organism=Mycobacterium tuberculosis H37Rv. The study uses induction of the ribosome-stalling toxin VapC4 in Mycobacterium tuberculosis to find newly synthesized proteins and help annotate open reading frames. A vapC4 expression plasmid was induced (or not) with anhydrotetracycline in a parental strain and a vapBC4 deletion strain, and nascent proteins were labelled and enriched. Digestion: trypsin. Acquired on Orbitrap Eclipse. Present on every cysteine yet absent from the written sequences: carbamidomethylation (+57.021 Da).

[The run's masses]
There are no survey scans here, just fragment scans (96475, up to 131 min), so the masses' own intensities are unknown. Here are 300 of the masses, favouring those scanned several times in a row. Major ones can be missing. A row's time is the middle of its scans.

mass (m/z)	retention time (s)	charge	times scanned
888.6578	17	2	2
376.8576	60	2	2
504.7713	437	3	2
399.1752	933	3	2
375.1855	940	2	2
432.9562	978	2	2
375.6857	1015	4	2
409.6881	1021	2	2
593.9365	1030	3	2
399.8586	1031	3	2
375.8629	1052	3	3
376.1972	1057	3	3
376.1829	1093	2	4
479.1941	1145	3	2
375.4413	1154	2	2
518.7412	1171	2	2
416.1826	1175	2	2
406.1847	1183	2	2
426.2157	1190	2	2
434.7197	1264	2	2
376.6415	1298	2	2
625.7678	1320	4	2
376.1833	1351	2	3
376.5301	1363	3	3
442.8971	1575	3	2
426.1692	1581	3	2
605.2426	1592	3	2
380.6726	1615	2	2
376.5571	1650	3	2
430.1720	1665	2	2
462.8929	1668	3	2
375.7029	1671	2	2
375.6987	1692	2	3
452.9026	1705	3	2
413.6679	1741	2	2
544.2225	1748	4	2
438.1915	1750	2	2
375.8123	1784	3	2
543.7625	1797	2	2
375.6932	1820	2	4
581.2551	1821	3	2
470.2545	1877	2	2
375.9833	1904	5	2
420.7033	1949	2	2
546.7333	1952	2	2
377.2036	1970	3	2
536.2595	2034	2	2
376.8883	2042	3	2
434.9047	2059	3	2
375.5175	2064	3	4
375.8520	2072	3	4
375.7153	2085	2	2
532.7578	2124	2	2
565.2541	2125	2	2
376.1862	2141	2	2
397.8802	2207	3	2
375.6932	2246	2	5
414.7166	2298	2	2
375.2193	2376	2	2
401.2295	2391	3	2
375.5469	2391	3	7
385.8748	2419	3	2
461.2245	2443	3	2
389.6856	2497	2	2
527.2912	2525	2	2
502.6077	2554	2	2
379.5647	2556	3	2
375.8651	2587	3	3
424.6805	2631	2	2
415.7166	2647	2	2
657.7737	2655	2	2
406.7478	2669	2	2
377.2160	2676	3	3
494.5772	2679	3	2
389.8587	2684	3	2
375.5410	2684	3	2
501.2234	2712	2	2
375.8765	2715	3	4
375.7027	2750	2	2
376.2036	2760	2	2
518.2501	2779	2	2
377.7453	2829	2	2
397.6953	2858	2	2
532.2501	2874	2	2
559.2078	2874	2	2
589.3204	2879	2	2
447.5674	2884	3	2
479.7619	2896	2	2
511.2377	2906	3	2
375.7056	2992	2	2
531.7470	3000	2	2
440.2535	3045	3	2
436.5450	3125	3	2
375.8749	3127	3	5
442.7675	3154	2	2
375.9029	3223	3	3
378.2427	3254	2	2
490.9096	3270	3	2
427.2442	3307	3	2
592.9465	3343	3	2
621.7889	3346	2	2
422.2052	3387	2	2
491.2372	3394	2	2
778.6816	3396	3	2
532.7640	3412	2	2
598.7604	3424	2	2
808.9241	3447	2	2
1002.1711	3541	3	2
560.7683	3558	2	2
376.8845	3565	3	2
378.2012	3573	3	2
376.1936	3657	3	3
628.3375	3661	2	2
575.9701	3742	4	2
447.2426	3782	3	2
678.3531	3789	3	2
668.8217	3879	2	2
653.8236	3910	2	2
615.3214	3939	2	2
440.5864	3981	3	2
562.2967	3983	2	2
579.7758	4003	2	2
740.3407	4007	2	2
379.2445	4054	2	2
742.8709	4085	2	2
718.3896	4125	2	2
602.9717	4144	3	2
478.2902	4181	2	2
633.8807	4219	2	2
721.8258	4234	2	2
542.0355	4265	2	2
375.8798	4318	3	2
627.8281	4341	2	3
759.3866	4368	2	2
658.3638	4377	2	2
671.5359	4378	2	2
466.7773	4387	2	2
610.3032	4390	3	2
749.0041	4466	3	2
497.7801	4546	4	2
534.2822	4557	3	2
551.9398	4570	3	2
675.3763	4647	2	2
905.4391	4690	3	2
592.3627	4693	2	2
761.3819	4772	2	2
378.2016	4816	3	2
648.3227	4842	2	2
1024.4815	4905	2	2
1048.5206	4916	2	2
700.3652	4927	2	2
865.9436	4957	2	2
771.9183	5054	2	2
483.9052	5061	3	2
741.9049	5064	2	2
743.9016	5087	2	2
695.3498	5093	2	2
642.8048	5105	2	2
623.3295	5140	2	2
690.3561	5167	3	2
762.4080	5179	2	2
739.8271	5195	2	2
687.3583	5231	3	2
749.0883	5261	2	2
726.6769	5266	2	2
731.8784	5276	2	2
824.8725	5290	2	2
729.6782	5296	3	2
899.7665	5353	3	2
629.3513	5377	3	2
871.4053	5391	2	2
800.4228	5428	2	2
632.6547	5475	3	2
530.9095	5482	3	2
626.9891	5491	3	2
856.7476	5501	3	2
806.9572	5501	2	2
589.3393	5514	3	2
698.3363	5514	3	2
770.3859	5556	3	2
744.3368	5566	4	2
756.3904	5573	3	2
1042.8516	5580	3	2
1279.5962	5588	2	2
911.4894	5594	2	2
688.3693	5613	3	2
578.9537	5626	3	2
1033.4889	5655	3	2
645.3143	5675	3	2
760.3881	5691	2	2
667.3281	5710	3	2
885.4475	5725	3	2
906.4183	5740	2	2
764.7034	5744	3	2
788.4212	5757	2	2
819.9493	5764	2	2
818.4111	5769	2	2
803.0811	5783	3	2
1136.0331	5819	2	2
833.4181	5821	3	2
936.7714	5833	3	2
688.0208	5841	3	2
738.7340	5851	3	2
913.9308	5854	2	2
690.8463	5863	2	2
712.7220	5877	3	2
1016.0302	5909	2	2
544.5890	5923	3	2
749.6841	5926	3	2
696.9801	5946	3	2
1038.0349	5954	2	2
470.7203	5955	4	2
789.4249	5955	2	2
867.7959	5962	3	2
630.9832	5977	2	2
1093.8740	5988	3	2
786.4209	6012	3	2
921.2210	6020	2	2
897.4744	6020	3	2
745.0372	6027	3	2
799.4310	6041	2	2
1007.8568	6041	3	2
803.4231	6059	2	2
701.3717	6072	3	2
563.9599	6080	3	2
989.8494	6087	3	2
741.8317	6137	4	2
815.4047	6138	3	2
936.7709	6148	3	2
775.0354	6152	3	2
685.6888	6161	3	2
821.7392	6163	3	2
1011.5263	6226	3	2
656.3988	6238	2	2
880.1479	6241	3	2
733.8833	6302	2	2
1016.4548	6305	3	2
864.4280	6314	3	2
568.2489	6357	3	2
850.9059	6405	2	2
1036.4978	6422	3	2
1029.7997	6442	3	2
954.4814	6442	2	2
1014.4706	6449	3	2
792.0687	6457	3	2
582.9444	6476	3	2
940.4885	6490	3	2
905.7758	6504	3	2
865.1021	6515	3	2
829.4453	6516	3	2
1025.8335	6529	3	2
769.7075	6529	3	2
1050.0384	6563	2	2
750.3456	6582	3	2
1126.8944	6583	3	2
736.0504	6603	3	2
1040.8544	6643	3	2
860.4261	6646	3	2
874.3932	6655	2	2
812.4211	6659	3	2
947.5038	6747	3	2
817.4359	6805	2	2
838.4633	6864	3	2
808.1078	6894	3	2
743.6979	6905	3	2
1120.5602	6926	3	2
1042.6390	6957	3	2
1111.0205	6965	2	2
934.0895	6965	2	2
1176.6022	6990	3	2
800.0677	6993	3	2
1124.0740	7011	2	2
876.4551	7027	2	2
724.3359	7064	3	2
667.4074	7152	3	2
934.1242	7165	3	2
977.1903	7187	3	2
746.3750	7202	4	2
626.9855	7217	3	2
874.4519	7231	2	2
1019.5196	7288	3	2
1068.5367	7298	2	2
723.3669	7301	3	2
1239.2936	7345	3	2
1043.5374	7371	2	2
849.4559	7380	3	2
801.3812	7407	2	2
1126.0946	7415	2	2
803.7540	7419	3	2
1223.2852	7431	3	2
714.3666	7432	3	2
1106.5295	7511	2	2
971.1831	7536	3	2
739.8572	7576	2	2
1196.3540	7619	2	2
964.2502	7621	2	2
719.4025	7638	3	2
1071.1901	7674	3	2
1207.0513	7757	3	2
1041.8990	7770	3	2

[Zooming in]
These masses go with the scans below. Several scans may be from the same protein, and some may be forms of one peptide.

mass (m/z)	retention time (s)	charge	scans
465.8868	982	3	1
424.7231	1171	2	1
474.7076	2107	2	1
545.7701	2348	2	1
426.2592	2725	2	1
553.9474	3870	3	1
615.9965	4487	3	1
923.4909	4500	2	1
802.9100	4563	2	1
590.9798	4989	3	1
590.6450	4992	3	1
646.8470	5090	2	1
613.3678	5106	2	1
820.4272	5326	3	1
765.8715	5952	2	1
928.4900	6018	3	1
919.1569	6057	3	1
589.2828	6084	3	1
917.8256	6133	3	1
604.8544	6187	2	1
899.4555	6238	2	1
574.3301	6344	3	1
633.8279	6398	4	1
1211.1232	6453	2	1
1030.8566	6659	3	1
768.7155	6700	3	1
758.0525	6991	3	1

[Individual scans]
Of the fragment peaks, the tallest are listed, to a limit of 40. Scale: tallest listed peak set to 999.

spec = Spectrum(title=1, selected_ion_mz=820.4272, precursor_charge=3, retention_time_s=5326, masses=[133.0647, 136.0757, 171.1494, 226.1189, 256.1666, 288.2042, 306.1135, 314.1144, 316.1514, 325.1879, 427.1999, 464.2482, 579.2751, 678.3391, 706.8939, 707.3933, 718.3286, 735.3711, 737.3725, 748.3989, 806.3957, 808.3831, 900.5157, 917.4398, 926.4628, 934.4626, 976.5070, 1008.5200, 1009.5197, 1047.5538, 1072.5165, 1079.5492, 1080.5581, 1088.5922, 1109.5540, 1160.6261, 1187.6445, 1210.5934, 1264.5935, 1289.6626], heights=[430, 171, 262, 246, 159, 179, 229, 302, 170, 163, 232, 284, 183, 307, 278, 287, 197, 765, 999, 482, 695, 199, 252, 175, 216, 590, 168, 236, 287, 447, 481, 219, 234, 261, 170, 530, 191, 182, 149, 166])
Fragment ions: 737.3725 y13-NH3++, 735.3711 y6, 806.3957 b16++, 171.1494 a2, 718.3286 y6-NH3, 976.5070 y9, 256.1666 b3, 1264.5935 y11
Putative IDs: {"VVGLDADGKNIICQGAIPSEQFK": 0.60, "other": 0.40}
From: Uncharacterized protein Rv0883c (Rv0883c, P9WKQ7), if the peptide is right

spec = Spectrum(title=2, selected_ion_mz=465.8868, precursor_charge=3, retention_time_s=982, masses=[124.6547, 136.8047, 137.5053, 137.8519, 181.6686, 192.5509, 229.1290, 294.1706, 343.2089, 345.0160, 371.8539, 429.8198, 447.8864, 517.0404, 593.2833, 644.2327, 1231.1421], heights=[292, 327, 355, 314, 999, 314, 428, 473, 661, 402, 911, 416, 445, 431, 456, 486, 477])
Fragment ions: 343.2089 y3, 294.1706 b2, 593.2833 b5, 229.1290 y2-NH3
Putative IDs: {"RHPSDNTDEPAR as its M+1 isotope": 0.75, "other": 0.25}
From: Cobalamin biosynthesis protein CobIJ (cobIJ, P9WGB3), if the peptide is right

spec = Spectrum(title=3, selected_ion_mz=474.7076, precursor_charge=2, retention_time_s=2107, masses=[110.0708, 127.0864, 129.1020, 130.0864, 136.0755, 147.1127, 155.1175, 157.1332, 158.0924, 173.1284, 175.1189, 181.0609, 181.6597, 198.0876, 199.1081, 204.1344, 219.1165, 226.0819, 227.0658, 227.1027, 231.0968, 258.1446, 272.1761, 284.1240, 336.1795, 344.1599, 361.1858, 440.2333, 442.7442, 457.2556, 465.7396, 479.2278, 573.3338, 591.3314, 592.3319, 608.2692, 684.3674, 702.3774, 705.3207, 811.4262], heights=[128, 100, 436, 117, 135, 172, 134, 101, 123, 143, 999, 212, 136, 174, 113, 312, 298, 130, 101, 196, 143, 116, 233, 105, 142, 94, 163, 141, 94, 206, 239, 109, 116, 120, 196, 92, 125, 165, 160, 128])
Fragment ions: 129.1020 y1-H2O, 204.1344 y2, 147.1127 y1, 705.3207 y6, 226.0819 b2-H2O, 130.0864 y1-NH3, 479.2278 y4, 227.0658 b2-NH3, 344.1599 y6-H2O++, 608.2692 y5
Putative IDs: {"QDPEGW[Dioxidation]GK": 0.90}
From: Phosphate-binding protein PstS 1 (pstS1, P9WGU1)

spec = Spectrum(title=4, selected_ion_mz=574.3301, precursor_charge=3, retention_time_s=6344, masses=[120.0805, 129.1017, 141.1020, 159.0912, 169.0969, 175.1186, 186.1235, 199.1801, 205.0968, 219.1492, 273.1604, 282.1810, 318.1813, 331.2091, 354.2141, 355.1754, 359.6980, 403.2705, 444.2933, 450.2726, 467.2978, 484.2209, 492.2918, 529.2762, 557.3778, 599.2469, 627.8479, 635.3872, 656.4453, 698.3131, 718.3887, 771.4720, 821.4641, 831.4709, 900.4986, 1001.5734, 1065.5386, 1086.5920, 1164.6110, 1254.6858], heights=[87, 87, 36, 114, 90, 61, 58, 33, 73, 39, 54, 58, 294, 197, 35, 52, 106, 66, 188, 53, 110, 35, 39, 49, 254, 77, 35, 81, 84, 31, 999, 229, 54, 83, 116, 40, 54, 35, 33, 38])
Fragment ions: 557.3778 y5, 771.4720 y7, 331.2091 y3, 444.2933 y4, 159.0912 imm(W), 467.2978 b5, 169.0969 b2-NH3, 656.4453 y6, 635.3872 b7, 599.2469 int(PAWED), 175.1186 y1, 186.1235 b2, 282.1810 int(PAI), 1065.5386 b10, 821.4641 b8, 450.2726 b5-NH3, 355.1754 int(PAW), 1254.6858 y11, 354.2141 b4, 484.2209 int(PAWE), 1086.5920 y9, 627.8479 y11++, 1164.6110 b11, 698.3131 int(PAWEDV)
Putative IDs: {"GKPAIPAWEDVLLGVR": 0.99}
From: Uncharacterized protein Rv0883c (Rv0883c, P9WKQ7)
Looks chimeric with: FGLIPEFIGR [z=2] - 205.0968 b2, 318.1813 b3, 492.2918 y4, 718.3887 y6, 831.4709 y7, 1001.5734 y9

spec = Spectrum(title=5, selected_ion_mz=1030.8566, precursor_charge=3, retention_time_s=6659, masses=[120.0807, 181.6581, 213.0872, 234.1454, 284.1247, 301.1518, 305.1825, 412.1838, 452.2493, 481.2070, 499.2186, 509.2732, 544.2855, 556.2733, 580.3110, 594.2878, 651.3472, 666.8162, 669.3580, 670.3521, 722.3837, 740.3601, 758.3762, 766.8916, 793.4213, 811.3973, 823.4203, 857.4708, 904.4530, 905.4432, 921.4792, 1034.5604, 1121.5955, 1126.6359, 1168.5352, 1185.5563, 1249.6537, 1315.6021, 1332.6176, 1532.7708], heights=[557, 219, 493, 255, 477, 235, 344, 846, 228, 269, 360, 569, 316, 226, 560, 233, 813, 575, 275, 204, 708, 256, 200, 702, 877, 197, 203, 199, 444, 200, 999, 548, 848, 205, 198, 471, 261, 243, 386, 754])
Fragment ions: 921.4792 y10, 793.4213 y9, 1121.5955 y12, 412.1838 int(PDAQ), 651.3472 y7, 1532.7708 y16, 722.3837 y8, 766.8916 y16++, 509.2732 y5, 580.3110 y6, 120.0807 imm(F), 1034.5604 y11, 213.0872 int(PD), 284.1247 int(PDA), 1185.5563 b13, 904.4530 y10-NH3, 1332.6176 b14, 499.2186 int(PDAQS), 305.1825 y3, 669.3580 b7, 1249.6537 y13, 234.1454 y2, 1315.6021 b14-NH3, 452.2493 y4, 556.2733 b6, 758.3762 y16-NH3++, 1168.5352 b13-NH3
Putative IDs: {"GLGEAQLGNSSGNFLLPDAQSIQAAAAGFASK": 0.99}
From: Phosphate-binding protein PstS 1 (pstS1, P9WGU1)

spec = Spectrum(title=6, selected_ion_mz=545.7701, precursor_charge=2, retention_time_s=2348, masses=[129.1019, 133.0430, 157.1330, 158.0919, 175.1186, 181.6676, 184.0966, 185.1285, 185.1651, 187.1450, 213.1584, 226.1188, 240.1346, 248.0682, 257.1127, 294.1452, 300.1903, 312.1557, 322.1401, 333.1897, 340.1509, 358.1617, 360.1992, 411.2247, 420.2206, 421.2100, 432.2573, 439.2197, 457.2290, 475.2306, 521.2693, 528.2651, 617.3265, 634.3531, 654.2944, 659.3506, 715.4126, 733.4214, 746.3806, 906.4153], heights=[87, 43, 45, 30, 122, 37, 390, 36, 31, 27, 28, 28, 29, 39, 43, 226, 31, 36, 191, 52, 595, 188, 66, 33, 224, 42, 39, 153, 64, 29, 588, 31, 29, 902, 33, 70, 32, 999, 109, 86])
Fragment ions: 175.1186 y1, 746.3806 y7, 906.4153 y8, 659.3506 y6, 360.1992 y3, 157.1330 a2, 133.0430 imm(C(cam)), 185.1285 b2, 158.0919 y1-NH3, 475.2306 y4
Putative IDs: {"LACSLADQGR": 0.90}
From: Cobalamin biosynthesis protein CobIJ (cobIJ, P9WGB3)

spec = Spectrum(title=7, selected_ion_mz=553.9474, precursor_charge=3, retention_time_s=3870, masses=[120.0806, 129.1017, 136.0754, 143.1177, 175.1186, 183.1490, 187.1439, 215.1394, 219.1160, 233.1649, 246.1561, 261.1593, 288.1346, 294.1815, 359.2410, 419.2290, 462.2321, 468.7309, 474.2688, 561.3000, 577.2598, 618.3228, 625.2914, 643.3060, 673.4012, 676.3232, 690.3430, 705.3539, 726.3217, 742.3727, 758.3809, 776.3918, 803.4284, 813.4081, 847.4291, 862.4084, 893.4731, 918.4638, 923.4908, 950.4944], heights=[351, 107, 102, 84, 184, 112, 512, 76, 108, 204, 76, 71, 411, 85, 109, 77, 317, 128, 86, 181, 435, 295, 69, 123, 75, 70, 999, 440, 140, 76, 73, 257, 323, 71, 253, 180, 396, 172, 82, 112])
Fragment ions: 705.3539 y7, 618.3228 y6, 776.3918 y8, 847.4291 y9, 175.1186 y1, 561.3000 y5, 918.4638 y10, 643.3060 b7, 359.2410 y3, 474.2688 y4, 742.3727 b8, 246.1561 y2, 758.3809 y8-H2O, 813.4081 b9, 625.2914 b7-H2O
Putative IDs: {"AGASVEQVAAASGSDIAR": 0.99}
From: Uncharacterized protein Rv0883c (Rv0883c, P9WKQ7)

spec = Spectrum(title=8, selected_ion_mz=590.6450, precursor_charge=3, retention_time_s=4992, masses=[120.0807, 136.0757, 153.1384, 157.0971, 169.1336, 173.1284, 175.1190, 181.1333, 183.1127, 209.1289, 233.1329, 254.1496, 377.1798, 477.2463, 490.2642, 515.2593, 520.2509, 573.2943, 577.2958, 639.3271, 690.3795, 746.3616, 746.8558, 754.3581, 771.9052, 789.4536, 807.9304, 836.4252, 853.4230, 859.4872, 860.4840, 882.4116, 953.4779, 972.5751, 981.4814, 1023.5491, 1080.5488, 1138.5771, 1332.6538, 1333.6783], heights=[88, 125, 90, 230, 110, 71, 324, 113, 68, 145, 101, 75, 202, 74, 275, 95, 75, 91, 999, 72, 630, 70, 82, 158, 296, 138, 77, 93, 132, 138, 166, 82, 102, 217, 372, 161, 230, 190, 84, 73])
Fragment ions: 577.2958 y5, 690.3795 y6, 981.4814 b10, 175.1190 y1, 771.9052 y14++, 490.2642 y4, 1080.5488 b11, 157.0971 b2, 377.1798 y3, 1138.5771 y10, 860.4840 y8, 1023.5491 y9, 789.4536 y7, 136.0757 imm(Y), 1332.6538 y12, 520.2509 int(PLGHD)
Putative IDs: {"VGAPLGHDYAVISLSDR": 0.99}
From: Cobalamin biosynthesis protein CobIJ (cobIJ, P9WGB3)

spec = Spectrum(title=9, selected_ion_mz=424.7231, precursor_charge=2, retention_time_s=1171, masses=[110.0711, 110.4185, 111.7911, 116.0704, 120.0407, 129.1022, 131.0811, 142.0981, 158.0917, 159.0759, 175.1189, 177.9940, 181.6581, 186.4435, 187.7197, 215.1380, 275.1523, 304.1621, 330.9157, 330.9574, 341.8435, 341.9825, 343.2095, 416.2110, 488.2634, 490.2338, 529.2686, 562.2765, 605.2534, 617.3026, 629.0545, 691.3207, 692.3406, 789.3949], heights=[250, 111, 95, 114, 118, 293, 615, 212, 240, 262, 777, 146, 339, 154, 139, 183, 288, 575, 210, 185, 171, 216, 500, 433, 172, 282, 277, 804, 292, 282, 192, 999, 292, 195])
Fragment ions: 175.1189 y1, 416.2110 parent-NH3++, 692.3406 y6, 617.3026 b5, 529.2686 y5, 158.0917 y1-NH3
Putative IDs: {"RYPEAGR": 0.80, "other": 0.20}
From: Cobalamin biosynthesis protein CobIJ (cobIJ, P9WGB3), if the peptide is right

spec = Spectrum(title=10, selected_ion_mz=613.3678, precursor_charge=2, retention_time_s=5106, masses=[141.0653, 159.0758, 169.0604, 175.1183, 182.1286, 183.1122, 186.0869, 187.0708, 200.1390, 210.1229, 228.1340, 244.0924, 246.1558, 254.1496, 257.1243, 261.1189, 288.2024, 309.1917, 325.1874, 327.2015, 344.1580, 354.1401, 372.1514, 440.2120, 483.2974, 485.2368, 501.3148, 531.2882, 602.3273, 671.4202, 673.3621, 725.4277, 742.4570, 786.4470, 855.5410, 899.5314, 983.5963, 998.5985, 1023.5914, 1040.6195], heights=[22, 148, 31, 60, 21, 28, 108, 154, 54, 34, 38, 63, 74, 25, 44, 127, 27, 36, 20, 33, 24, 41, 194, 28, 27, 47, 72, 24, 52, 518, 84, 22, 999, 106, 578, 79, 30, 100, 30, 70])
Fragment ions: 786.4470 y8, 998.5985 y10, 673.3621 y7, 899.5314 y9, 246.1558 y2, 175.1183 y1, 200.1390 a2, 602.3273 y6, 228.1340 b2, 309.1917 b3-H2O, 210.1229 b2-H2O, 327.2015 b3, 531.2882 y5, 344.1580 y3-NH3
Putative IDs: {"QVVILAAGLDAR": 0.99}
From: Putative S-adenosyl-L-methionine-dependent methyltransferase Rv0145 (Rv0145, P9WFJ1)

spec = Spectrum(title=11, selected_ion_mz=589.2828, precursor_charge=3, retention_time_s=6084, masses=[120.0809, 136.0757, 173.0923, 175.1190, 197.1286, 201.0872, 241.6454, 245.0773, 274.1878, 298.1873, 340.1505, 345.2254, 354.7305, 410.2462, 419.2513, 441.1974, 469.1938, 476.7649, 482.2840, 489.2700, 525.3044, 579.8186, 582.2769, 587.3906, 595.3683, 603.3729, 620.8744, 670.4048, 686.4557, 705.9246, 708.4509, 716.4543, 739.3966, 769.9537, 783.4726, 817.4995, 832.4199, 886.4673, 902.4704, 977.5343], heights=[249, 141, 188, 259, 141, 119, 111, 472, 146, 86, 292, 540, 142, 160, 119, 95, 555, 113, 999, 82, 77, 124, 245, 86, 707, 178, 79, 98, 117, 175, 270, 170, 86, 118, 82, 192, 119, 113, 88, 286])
Fragment ions: 120.0809 imm(F), 136.0757 imm(Y), 886.4673 y7, 739.3966 y6
Putative IDs: {"SDGSGDTFLFTQYLSK": 0.60, "other": 0.40}
From: Phosphate-binding protein PstS 1 (pstS1, P9WGU1), if the peptide is right

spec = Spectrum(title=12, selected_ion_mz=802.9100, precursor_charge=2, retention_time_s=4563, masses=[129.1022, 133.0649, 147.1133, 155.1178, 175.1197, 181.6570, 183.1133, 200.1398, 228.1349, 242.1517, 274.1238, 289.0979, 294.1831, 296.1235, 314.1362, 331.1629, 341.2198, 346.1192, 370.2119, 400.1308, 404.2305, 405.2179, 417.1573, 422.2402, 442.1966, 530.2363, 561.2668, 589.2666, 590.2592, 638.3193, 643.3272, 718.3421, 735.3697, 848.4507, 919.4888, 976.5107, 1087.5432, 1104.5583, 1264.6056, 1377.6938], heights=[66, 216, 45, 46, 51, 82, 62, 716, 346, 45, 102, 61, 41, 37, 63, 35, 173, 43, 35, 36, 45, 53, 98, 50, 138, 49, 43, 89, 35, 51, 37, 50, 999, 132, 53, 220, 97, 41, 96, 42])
Fragment ions: 735.3697 y6, 200.1398 a2, 228.1349 b2, 976.5107 y9, 341.2198 b3, 442.1966 int(PSEQ), 848.4507 y7, 274.1238 int(IC), 417.1573 int(CQGA), 1087.5432 y10-NH3, 1264.6056 y11, 589.2666 int(PSEQF), 129.1022 y1-H2O, 314.1362 int(PSE), 289.0979 int(CQ), 919.4888 y8, 405.2179 y3-NH3, 638.3193 y5, 718.3421 y6-NH3, 422.2402 y3, 404.2305 y3-H2O, 147.1133 y1, 242.1517 int(GAI), 346.1192 int(CQG), 1377.6938 y12, 294.1831 y2, 1104.5583 y10, 296.1235 int(PSE-H2O), 370.2119 int(QGAI)
Putative IDs: {"NIICQGAIPSEQFK": 0.99}
From: Uncharacterized protein Rv0883c (Rv0883c, P9WKQ7)

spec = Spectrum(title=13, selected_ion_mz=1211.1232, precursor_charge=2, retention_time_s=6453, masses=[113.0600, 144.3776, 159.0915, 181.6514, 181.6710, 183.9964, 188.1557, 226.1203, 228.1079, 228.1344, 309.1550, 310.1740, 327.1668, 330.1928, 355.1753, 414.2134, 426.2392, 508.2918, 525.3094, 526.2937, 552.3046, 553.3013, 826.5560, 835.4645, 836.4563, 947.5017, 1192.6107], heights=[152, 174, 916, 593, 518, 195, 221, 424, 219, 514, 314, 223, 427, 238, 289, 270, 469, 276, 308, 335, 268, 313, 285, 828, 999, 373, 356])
Fragment ions: 159.0915 imm(W), 835.4645 y7, 228.1344 b2, 327.1668 int(PAGT), 226.1203 int(PAG), 355.1753 int(WPA), 414.2134 b3, 552.3046 y4, 310.1740 y2
Putative IDs: {"LNWPAGTVVYEIDQPSVLEYK": 0.90}
From: Putative S-adenosyl-L-methionine-dependent methyltransferase Rv0145 (Rv0145, P9WFJ1)

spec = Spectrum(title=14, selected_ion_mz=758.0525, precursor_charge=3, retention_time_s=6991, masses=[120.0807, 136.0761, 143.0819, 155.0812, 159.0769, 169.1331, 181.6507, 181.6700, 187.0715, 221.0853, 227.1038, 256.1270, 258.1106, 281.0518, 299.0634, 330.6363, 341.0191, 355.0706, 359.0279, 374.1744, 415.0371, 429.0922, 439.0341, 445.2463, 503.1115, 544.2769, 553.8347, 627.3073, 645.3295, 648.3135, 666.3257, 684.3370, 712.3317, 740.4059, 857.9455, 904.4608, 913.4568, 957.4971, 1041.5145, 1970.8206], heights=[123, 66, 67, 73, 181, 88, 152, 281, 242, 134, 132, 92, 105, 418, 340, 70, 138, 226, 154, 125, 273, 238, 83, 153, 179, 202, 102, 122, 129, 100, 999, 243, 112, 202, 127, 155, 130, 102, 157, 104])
Fragment ions: 187.0715 b2, 159.0769 a2, 1041.5145 y9, 904.4608 y8, 913.4568 y16-NH3++, 857.9455 y15++, 120.0807 imm(F), 258.1106 b3, 957.4971 y17++
Putative IDs: {"DAATAQTLQAFLHWAITDGNK": 0.90}
From: Phosphate-binding protein PstS 1 (pstS1, P9WGU1)

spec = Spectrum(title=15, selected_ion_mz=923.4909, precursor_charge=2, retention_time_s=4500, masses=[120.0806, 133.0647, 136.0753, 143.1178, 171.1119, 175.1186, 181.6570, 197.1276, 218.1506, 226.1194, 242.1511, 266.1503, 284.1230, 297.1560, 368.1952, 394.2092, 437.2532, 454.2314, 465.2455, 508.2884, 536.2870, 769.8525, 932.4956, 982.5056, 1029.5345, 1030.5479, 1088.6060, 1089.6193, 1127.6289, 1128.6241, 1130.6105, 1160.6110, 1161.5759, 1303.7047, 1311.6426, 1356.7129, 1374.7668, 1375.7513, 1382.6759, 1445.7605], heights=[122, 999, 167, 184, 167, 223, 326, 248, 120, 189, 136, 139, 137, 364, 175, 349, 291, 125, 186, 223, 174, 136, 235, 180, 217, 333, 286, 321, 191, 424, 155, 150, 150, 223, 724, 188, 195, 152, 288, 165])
Fragment ions: 1088.6060 y9, 1303.7047 y11, 1356.7129 y12-H2O, 143.1178 a2, 536.2870 y9-NH3++, 171.1119 b2, 1445.7605 y13, 454.2314 b5-H2O, 120.0806 imm(F), 218.1506 y2
Putative IDs: {"AVETAATNPLIRDEFAK": 0.90}
From: Putative S-adenosyl-L-methionine-dependent methyltransferase Rv0145 (Rv0145, P9WFJ1)

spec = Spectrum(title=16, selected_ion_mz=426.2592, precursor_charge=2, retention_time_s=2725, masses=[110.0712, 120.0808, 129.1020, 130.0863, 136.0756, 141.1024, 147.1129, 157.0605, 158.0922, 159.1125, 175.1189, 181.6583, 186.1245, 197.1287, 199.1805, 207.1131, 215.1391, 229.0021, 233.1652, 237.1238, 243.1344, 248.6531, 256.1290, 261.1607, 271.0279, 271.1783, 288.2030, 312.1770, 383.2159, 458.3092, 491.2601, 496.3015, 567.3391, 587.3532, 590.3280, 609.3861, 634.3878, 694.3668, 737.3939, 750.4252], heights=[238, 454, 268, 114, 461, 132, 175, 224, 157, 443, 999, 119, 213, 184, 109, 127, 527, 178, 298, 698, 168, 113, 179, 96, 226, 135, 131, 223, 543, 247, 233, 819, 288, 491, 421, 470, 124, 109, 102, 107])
Fragment ions: 175.1189 y1, 496.3015 y4, 383.2159 y3, 215.1391 a2, 609.3861 y5, 110.0712 imm(H), 312.1770 y2, 243.1344 b2, 158.0922 y1-NH3, 248.6531 y4++
Putative IDs: {"ELLLAHR": 0.99}
From: Cobalamin biosynthesis protein CobIJ (cobIJ, P9WGB3)

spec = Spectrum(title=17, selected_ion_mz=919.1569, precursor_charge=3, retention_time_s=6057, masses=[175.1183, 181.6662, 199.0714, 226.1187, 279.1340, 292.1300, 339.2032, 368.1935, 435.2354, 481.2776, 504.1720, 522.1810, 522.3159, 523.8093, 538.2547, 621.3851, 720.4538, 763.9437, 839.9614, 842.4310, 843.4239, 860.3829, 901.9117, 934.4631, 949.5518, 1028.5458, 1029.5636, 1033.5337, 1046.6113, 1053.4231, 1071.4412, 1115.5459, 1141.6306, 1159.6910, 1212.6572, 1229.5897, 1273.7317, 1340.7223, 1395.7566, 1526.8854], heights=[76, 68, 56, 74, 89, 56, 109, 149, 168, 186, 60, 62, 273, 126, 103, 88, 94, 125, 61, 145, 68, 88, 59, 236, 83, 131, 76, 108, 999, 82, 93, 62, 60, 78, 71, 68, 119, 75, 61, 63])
Fragment ions: 1046.6113 y10, 522.3159 y4, 481.2776 int(PQIAA), 368.1935 int(NPGV), 523.8093 y10++, 763.9437 y15++, 1273.7317 y12, 339.2032 int(PQI), 720.4538 y6, 621.3851 y5, 860.3829 b7, 949.5518 y9, 1159.6910 y11, 175.1183 y1, 226.1187 int(PQ), 1229.5897 b11, 1526.8854 y15, 522.1810 b4, 1115.5459 b10, 504.1720 b4-H2O, 292.1300 b2
Putative IDs: {"TW[Trp->Kynurenin]DDPQIAALNPGVNLPGTAVVPLHR": 0.90}
From: Phosphate-binding protein PstS 1 (pstS1, P9WGU1)

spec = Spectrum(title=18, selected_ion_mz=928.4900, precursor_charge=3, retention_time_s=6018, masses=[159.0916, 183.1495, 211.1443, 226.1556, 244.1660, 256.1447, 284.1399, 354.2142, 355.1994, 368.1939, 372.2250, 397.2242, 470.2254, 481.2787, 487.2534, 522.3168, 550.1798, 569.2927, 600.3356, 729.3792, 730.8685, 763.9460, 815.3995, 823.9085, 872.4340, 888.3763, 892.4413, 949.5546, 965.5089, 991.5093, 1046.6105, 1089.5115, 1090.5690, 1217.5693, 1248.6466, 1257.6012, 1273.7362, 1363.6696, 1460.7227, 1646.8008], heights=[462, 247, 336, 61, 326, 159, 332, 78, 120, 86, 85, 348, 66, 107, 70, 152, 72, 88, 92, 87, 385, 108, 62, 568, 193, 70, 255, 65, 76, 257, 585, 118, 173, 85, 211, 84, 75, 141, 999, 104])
Fragment ions: 1046.6105 y10, 159.0916 imm(W), 522.3168 y4, 763.9460 y15++, 1273.7362 y12, 550.1798 b4, 888.3763 b7, 949.5546 y9
Putative IDs: {"TW[Dioxidation]DDPQIAALNPGVNLPGTAVVPLHR": 0.35, "other": 0.65}
From: Phosphate-binding protein PstS 1 (pstS1, P9WGU1), if the peptide is right

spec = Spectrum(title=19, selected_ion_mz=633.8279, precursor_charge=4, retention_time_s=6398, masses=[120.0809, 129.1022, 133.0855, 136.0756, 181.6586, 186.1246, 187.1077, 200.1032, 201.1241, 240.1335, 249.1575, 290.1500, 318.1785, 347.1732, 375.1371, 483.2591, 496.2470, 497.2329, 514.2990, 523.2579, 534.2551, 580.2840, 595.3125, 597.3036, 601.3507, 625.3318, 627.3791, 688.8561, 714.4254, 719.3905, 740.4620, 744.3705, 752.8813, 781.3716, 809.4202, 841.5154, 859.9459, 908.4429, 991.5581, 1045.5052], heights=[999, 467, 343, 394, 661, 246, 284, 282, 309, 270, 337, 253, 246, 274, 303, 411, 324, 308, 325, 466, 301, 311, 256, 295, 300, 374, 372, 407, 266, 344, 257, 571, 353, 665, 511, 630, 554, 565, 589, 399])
Fragment ions: 120.0809 b2-H2O++, 744.3705 y13-NH3++, 908.4429 y8, 859.9459 y15++, 809.4202 y14++, 129.1022 y1-H2O, 523.2579 y9++, 688.8561 y12++, 1045.5052 y9, 752.8813 y13++, 496.2470 b5-H2O, 497.2329 b5-NH3, 534.2551 y5, 597.3036 b6-H2O, 200.1032 int(AQ), 347.1732 int(QAF), 240.1335 b2-NH3, 318.1785 y3
Putative IDs: {"QKDAATAQTLQAFLHW[Trp->Kynurenin]AITDGNK": 0.40, "other": 0.60}
From: Phosphate-binding protein PstS 1 (pstS1, P9WGU1), if the peptide is right

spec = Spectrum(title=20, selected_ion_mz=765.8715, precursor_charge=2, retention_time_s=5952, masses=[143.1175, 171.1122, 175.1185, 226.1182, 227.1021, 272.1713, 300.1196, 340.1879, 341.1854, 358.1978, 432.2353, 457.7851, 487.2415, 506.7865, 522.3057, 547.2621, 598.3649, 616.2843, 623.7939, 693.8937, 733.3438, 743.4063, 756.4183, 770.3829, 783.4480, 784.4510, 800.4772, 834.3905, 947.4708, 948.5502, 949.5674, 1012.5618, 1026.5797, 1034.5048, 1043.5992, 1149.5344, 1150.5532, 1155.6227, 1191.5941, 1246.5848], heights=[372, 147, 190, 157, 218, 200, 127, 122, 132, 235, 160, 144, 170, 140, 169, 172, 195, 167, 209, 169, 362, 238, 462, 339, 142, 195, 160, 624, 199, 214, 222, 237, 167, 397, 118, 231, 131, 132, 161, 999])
Fragment ions: 1246.5848 y10, 834.3905 y6, 1034.5048 y8, 143.1175 a2, 733.3438 y5, 1149.5344 y9, 623.7939 y10++, 947.4708 y7, 175.1185 y1, 547.2621 y4, 432.2353 y3, 171.1122 b2, 300.1196 int(PDS)
Putative IDs: {"GLNPDSLTWDAWR": 0.99}
From: Uncharacterized protein Rv0883c (Rv0883c, P9WKQ7)

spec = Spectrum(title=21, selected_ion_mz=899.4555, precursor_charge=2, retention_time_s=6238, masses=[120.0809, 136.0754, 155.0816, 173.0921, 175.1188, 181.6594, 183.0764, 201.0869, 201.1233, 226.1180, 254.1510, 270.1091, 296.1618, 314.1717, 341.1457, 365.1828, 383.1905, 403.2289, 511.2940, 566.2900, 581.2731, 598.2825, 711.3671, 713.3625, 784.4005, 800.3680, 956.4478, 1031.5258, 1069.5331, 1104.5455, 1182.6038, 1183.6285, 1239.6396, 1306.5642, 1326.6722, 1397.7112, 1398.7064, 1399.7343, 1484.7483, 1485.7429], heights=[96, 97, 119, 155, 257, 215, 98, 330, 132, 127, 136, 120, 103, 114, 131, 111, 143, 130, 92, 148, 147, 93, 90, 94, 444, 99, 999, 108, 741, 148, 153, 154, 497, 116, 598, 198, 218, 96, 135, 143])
Fragment ions: 956.4478 y8, 1069.5331 y9, 1326.6722 y12, 1239.6396 y11, 784.4005 y6, 201.0869 b2, 175.1188 y1, 1398.7064 y13 isotope, 1397.7112 y13, 173.0921 a2, 566.2900 y4, 1485.7429 y14 isotope, 383.1905 b4-H2O, 1484.7483 y14, 201.1233 int(LS), 403.2289 y3, 314.1717 b3, 296.1618 b3-H2O, 183.0764 b2-H2O, 136.0754 imm(Y), 120.0809 imm(F), 713.3625 y5, 598.2825 b7-H2O, 711.3671 b8-H2O
Putative IDs: {"EALSASGLLGDAFYVER": 0.99}
From: Cobalamin biosynthesis protein CobIJ (cobIJ, P9WGB3)

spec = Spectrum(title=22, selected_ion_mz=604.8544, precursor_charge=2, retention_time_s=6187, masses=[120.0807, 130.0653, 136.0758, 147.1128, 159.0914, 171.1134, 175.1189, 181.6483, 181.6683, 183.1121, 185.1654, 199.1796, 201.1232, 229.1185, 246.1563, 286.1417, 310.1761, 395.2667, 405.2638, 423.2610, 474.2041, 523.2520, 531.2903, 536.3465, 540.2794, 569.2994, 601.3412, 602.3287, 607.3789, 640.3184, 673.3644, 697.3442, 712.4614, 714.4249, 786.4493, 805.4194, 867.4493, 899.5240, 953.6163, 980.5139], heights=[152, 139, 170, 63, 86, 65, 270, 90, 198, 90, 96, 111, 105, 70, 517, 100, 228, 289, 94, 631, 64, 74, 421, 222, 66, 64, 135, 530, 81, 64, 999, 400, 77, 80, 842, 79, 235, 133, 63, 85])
Compared with scan 10, this peptide measures about 17.03 Da lighter. Recurring here: that scan's y1, y2, y5, y6, y7, y8 and y9. Shifted by that mass: that scan's b3 to 310.1761.
Fragment ions: 673.3644 y7, 786.4493 y8, 423.2610 b4, 602.3287 y6, 246.1563 y2, 531.2903 y5, 395.2667 a4, 175.1189 y1, 310.1761 b3, 536.3465 b5, 899.5240 y9, 201.1232 int(LD-CO), 286.1417 int(GLD), 183.1121 a2, 607.3789 b6, 229.1185 int(LD), 171.1134 int(GL)
Putative IDs: {"[Gln->pyro-Glu]-QVVILAAGLDAR": 0.99}
From: Putative S-adenosyl-L-methionine-dependent methyltransferase Rv0145 (Rv0145, P9WFJ1)

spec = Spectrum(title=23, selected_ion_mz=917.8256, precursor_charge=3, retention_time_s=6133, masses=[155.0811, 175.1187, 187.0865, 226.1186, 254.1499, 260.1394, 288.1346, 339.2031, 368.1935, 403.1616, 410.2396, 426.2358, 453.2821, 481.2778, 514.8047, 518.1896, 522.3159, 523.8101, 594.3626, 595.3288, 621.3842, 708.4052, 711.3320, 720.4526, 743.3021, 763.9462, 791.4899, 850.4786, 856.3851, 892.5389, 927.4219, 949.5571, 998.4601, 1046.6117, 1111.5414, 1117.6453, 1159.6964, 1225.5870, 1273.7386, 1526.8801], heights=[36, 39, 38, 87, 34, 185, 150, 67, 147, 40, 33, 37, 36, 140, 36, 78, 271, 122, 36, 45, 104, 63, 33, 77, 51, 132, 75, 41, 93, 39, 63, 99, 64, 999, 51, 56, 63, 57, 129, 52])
Relative to scan 17, this peptide measures about 3.99 Da lighter. Recurring here: that scan's y6, y9, y10, y10++, y11, y12, y15 and y15++. Moved by the same mass: scan 17's b2 to 288.1346, b4 to 518.1896, b7 to 856.3851, b10 to 1111.5414, b11 to 1225.5870.
Fragment ions: 1046.6117 y10, 522.3159 y4, 260.1394 a2, 288.1346 b2, 368.1935 int(NPGV), 481.2778 int(PQIAA), 763.9462 y15++, 1273.7386 y12, 523.8101 y10++, 621.3842 y5, 949.5571 y9, 856.3851 b7, 226.1186 int(PQ), 518.1896 b4, 720.4526 y6, 791.4899 y7, 339.2031 int(PQI), 998.4601 b9, 927.4219 b8, 1159.6964 y11, 1225.5870 b11, 1117.6453 y22++, 1526.8801 y15, 743.3021 b6, 1111.5414 b10, 403.1616 b3, 892.5389 y8, 175.1187 y1, 426.2358 int(PGTAV), 155.0811 int(PG), 514.8047 y10-H2O++, 594.3626 int(PQIAAL), 254.1499 int(PGV), 410.2396 int(PQIA)
Putative IDs: {"TWDDPQIAALNPGVNLPGTAVVPLHR": 0.99}
From: Phosphate-binding protein PstS 1 (pstS1, P9WGU1)

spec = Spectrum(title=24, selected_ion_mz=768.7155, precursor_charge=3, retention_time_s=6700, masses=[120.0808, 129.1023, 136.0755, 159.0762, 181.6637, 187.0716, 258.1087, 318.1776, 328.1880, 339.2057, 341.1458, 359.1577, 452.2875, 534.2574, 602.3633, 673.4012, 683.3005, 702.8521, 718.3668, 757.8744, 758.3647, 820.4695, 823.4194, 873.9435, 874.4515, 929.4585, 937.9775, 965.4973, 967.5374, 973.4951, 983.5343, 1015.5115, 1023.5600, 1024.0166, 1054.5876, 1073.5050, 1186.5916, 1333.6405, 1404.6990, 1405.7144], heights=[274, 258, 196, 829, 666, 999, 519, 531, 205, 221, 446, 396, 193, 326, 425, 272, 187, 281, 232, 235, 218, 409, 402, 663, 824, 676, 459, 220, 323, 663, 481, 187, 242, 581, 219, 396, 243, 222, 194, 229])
Relative to scan 14, this peptide measures about 31.99 Da heavier. Recurring here: scan 14's b2 and b3. Shifted by that mass, divided by the ion's charge: that scan's y9 to 1073.5050, y15++ to 873.9435, y17++ to 973.4951.
Fragment ions: 187.0716 b2, 159.0762 a2, 874.4515 y15++ isotope, 929.4585 y16-NH3++, 873.9435 y15++, 973.4951 y17++, 1024.0166 y18++, 318.1776 y3, 258.1087 b3, 937.9775 y16++, 341.1458 b4-H2O, 823.4194 y14++, 359.1577 b4, 1073.5050 y9, 534.2574 y5, 702.8521 y12++, 120.0808 imm(F), 129.1023 y1-H2O, 1186.5916 y10, 757.8744 y13-H2O++, 718.3668 y7, 1405.7144 y12 isotope, 1333.6405 y11, 758.3647 y13-NH3++, 1404.6990 y12, 1015.5115 y18-NH3++
Putative IDs: {"DAATAQTLQAFLHW[Dioxidation]AITDGNK": 0.85, "other": 0.15}
From: Phosphate-binding protein PstS 1 (pstS1, P9WGU1)

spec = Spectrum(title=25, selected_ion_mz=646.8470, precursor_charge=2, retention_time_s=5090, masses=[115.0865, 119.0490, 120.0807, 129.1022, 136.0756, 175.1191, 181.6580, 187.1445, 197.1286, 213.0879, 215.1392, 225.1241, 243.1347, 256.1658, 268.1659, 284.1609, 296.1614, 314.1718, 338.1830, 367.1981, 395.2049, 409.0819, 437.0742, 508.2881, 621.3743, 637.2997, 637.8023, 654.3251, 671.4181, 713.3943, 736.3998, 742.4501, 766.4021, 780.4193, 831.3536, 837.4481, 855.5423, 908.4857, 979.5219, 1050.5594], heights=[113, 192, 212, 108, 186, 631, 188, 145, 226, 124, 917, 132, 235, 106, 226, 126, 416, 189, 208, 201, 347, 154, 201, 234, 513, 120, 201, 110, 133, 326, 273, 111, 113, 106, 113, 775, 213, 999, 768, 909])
Fragment ions: 908.4857 y8, 215.1392 a2, 1050.5594 y10, 837.4481 y7, 979.5219 y9, 175.1191 y1, 621.3743 y5, 296.1614 b3-H2O, 395.2049 y3, 736.3998 y6, 243.1347 b2, 508.2881 y4, 338.1830 y2, 367.1981 b4-H2O, 314.1718 b3, 136.0756 imm(Y), 225.1241 b2-H2O, 256.1658 int(LAA)
Putative IDs: {"ELAAATDLIGYR": 0.99}
From: Cobalamin biosynthesis protein CobIJ (cobIJ, P9WGB3)

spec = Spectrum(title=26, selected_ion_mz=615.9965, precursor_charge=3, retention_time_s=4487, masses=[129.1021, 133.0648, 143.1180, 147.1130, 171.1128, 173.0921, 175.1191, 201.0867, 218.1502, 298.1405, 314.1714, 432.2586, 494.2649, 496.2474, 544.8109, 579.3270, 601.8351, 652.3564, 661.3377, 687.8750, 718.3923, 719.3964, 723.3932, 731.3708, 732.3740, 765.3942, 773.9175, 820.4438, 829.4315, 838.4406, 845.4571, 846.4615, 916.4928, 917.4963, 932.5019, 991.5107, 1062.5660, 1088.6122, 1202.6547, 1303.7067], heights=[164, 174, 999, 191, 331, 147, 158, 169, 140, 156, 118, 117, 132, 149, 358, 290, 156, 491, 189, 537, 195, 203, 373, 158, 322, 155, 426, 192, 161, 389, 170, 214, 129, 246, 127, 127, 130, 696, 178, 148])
Same neutral mass as scan 15, in a different charge state and at about the same time. Recurring here: scan 15's b2, y2, y9 and y11.
Fragment ions: 143.1180 a2, 1088.6122 y9, 687.8750 y12++, 652.3564 y11++, 773.9175 y14++, 838.4406 y15++, 723.3932 y13++, 544.8109 y9++, 171.1128 b2, 732.3740 b14-H2O++, 147.1130 y1, 1202.6547 y10, 129.1021 y1-H2O, 829.4315 y15-H2O++, 601.8351 y10++, 765.3942 y6, 1303.7067 y11, 173.0921 int(TA), 218.1502 y2, 494.2649 y4
Putative IDs: {"AVETAATNPLIRDEFAK": 0.99}
From: Putative S-adenosyl-L-methionine-dependent methyltransferase Rv0145 (Rv0145, P9WFJ1)

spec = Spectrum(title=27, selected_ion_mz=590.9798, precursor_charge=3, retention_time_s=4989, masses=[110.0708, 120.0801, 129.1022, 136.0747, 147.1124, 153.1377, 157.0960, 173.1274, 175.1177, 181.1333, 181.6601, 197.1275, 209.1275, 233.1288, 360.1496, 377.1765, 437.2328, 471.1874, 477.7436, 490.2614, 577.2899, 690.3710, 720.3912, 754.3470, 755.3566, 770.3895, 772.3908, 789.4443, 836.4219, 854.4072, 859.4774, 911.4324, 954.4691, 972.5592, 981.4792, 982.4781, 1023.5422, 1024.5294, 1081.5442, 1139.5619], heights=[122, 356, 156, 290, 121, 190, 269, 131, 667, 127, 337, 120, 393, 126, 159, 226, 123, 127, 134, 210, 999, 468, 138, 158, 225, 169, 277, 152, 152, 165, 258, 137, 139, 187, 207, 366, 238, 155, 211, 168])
Fragment ions: 577.2899 y5, 175.1177 y1, 690.3710 y6, 982.4781 b10 isotope, 136.0747 imm(Y), 157.0960 b2, 1023.5422 y9, 377.1765 y3, 490.2614 y4, 981.4792 b10, 360.1496 y3-NH3, 129.1022 a2, 789.4443 y7, 110.0708 imm(H)
Putative IDs: {"VGAPLGHDYAVISLSDR as its M+1 isotope": 0.99}
From: Cobalamin biosynthesis protein CobIJ (cobIJ, P9WGB3)

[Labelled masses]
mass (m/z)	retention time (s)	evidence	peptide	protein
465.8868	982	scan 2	RHPSDNTDEPAR as its M+1 isotope (uncertain)	cobIJ, if the peptide is right
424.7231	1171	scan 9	RYPEAGR (uncertain)	cobIJ, if the peptide is right
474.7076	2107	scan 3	QDPEGW[Dioxidation]GK	pstS1
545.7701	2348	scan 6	LACSLADQGR	cobIJ
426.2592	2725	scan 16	ELLLAHR	cobIJ
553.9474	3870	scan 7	AGASVEQVAAASGSDIAR	Rv0883c
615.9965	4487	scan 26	AVETAATNPLIRDEFAK	Rv0145
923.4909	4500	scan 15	AVETAATNPLIRDEFAK	Rv0145
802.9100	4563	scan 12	NIICQGAIPSEQFK	Rv0883c
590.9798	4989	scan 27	VGAPLGHDYAVISLSDR as its M+1 isotope	cobIJ
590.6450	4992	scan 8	VGAPLGHDYAVISLSDR	cobIJ
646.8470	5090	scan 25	ELAAATDLIGYR	cobIJ
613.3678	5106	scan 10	QVVILAAGLDAR	Rv0145
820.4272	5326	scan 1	VVGLDADGKNIICQGAIPSEQFK (uncertain)	Rv0883c, if the peptide is right
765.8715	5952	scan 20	GLNPDSLTWDAWR	Rv0883c
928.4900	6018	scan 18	TW[Dioxidation]DDPQIAALNPGVNLPGTAVVPLHR (only a guess)	pstS1, if the peptide is right
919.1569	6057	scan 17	TW[Trp->Kynurenin]DDPQIAALNPGVNLPGTAVVPLHR	pstS1
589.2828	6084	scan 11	SDGSGDTFLFTQYLSK (uncertain)	pstS1, if the peptide is right
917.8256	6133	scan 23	TWDDPQIAALNPGVNLPGTAVVPLHR	pstS1
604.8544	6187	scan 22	[Gln->pyro-Glu]-QVVILAAGLDAR	Rv0145
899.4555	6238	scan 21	EALSASGLLGDAFYVER	cobIJ
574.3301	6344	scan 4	GKPAIPAWEDVLLGVR	Rv0883c
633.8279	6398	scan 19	QKDAATAQTLQAFLHW[Trp->Kynurenin]AITDGNK (only a guess)	pstS1, if the peptide is right
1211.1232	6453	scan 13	LNWPAGTVVYEIDQPSVLEYK	Rv0145
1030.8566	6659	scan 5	GLGEAQLGNSSGNFLLPDAQSIQAAAAGFASK	pstS1
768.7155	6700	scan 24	DAATAQTLQAFLHW[Dioxidation]AITDGNK	pstS1
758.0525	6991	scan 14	DAATAQTLQAFLHWAITDGNK	pstS1

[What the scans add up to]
- Scans 3, 5, 14, 17, 23 and 24: 4 peptides of Phosphate-binding protein PstS 1 (pstS1, P9WGU1). These scans cover residues 160-185, 202-209, 260-291 and 325-345 of its 374 residues. Scans 11, 18 and 19 may belong here too.
- Scans 4, 7, 12 and 20: 4 peptides of Uncharacterized protein Rv0883c (Rv0883c, P9WKQ7). These scans cover residues 15-28, 70-87, 134-146 and 233-248 of its 253 residues. Scan 1 may belong here too.
- Scans 6, 8, 16, 21, 25 and 27: 5 peptides of Cobalamin biosynthesis protein CobIJ (cobIJ, P9WGB3). These scans cover residues 193-209, 269-280, 308-317, 364-380 and 420-426 of its 508 residues. Scans 2 and 9 may belong here too.
- Scans 10, 13, 15, 22 and 26: 3 peptides of Putative S-adenosyl-L-methionine-dependent methyltransferase Rv0145 (Rv0145, P9WFJ1). These scans cover residues 33-49, 108-119 and 123-143 of its 311 residues.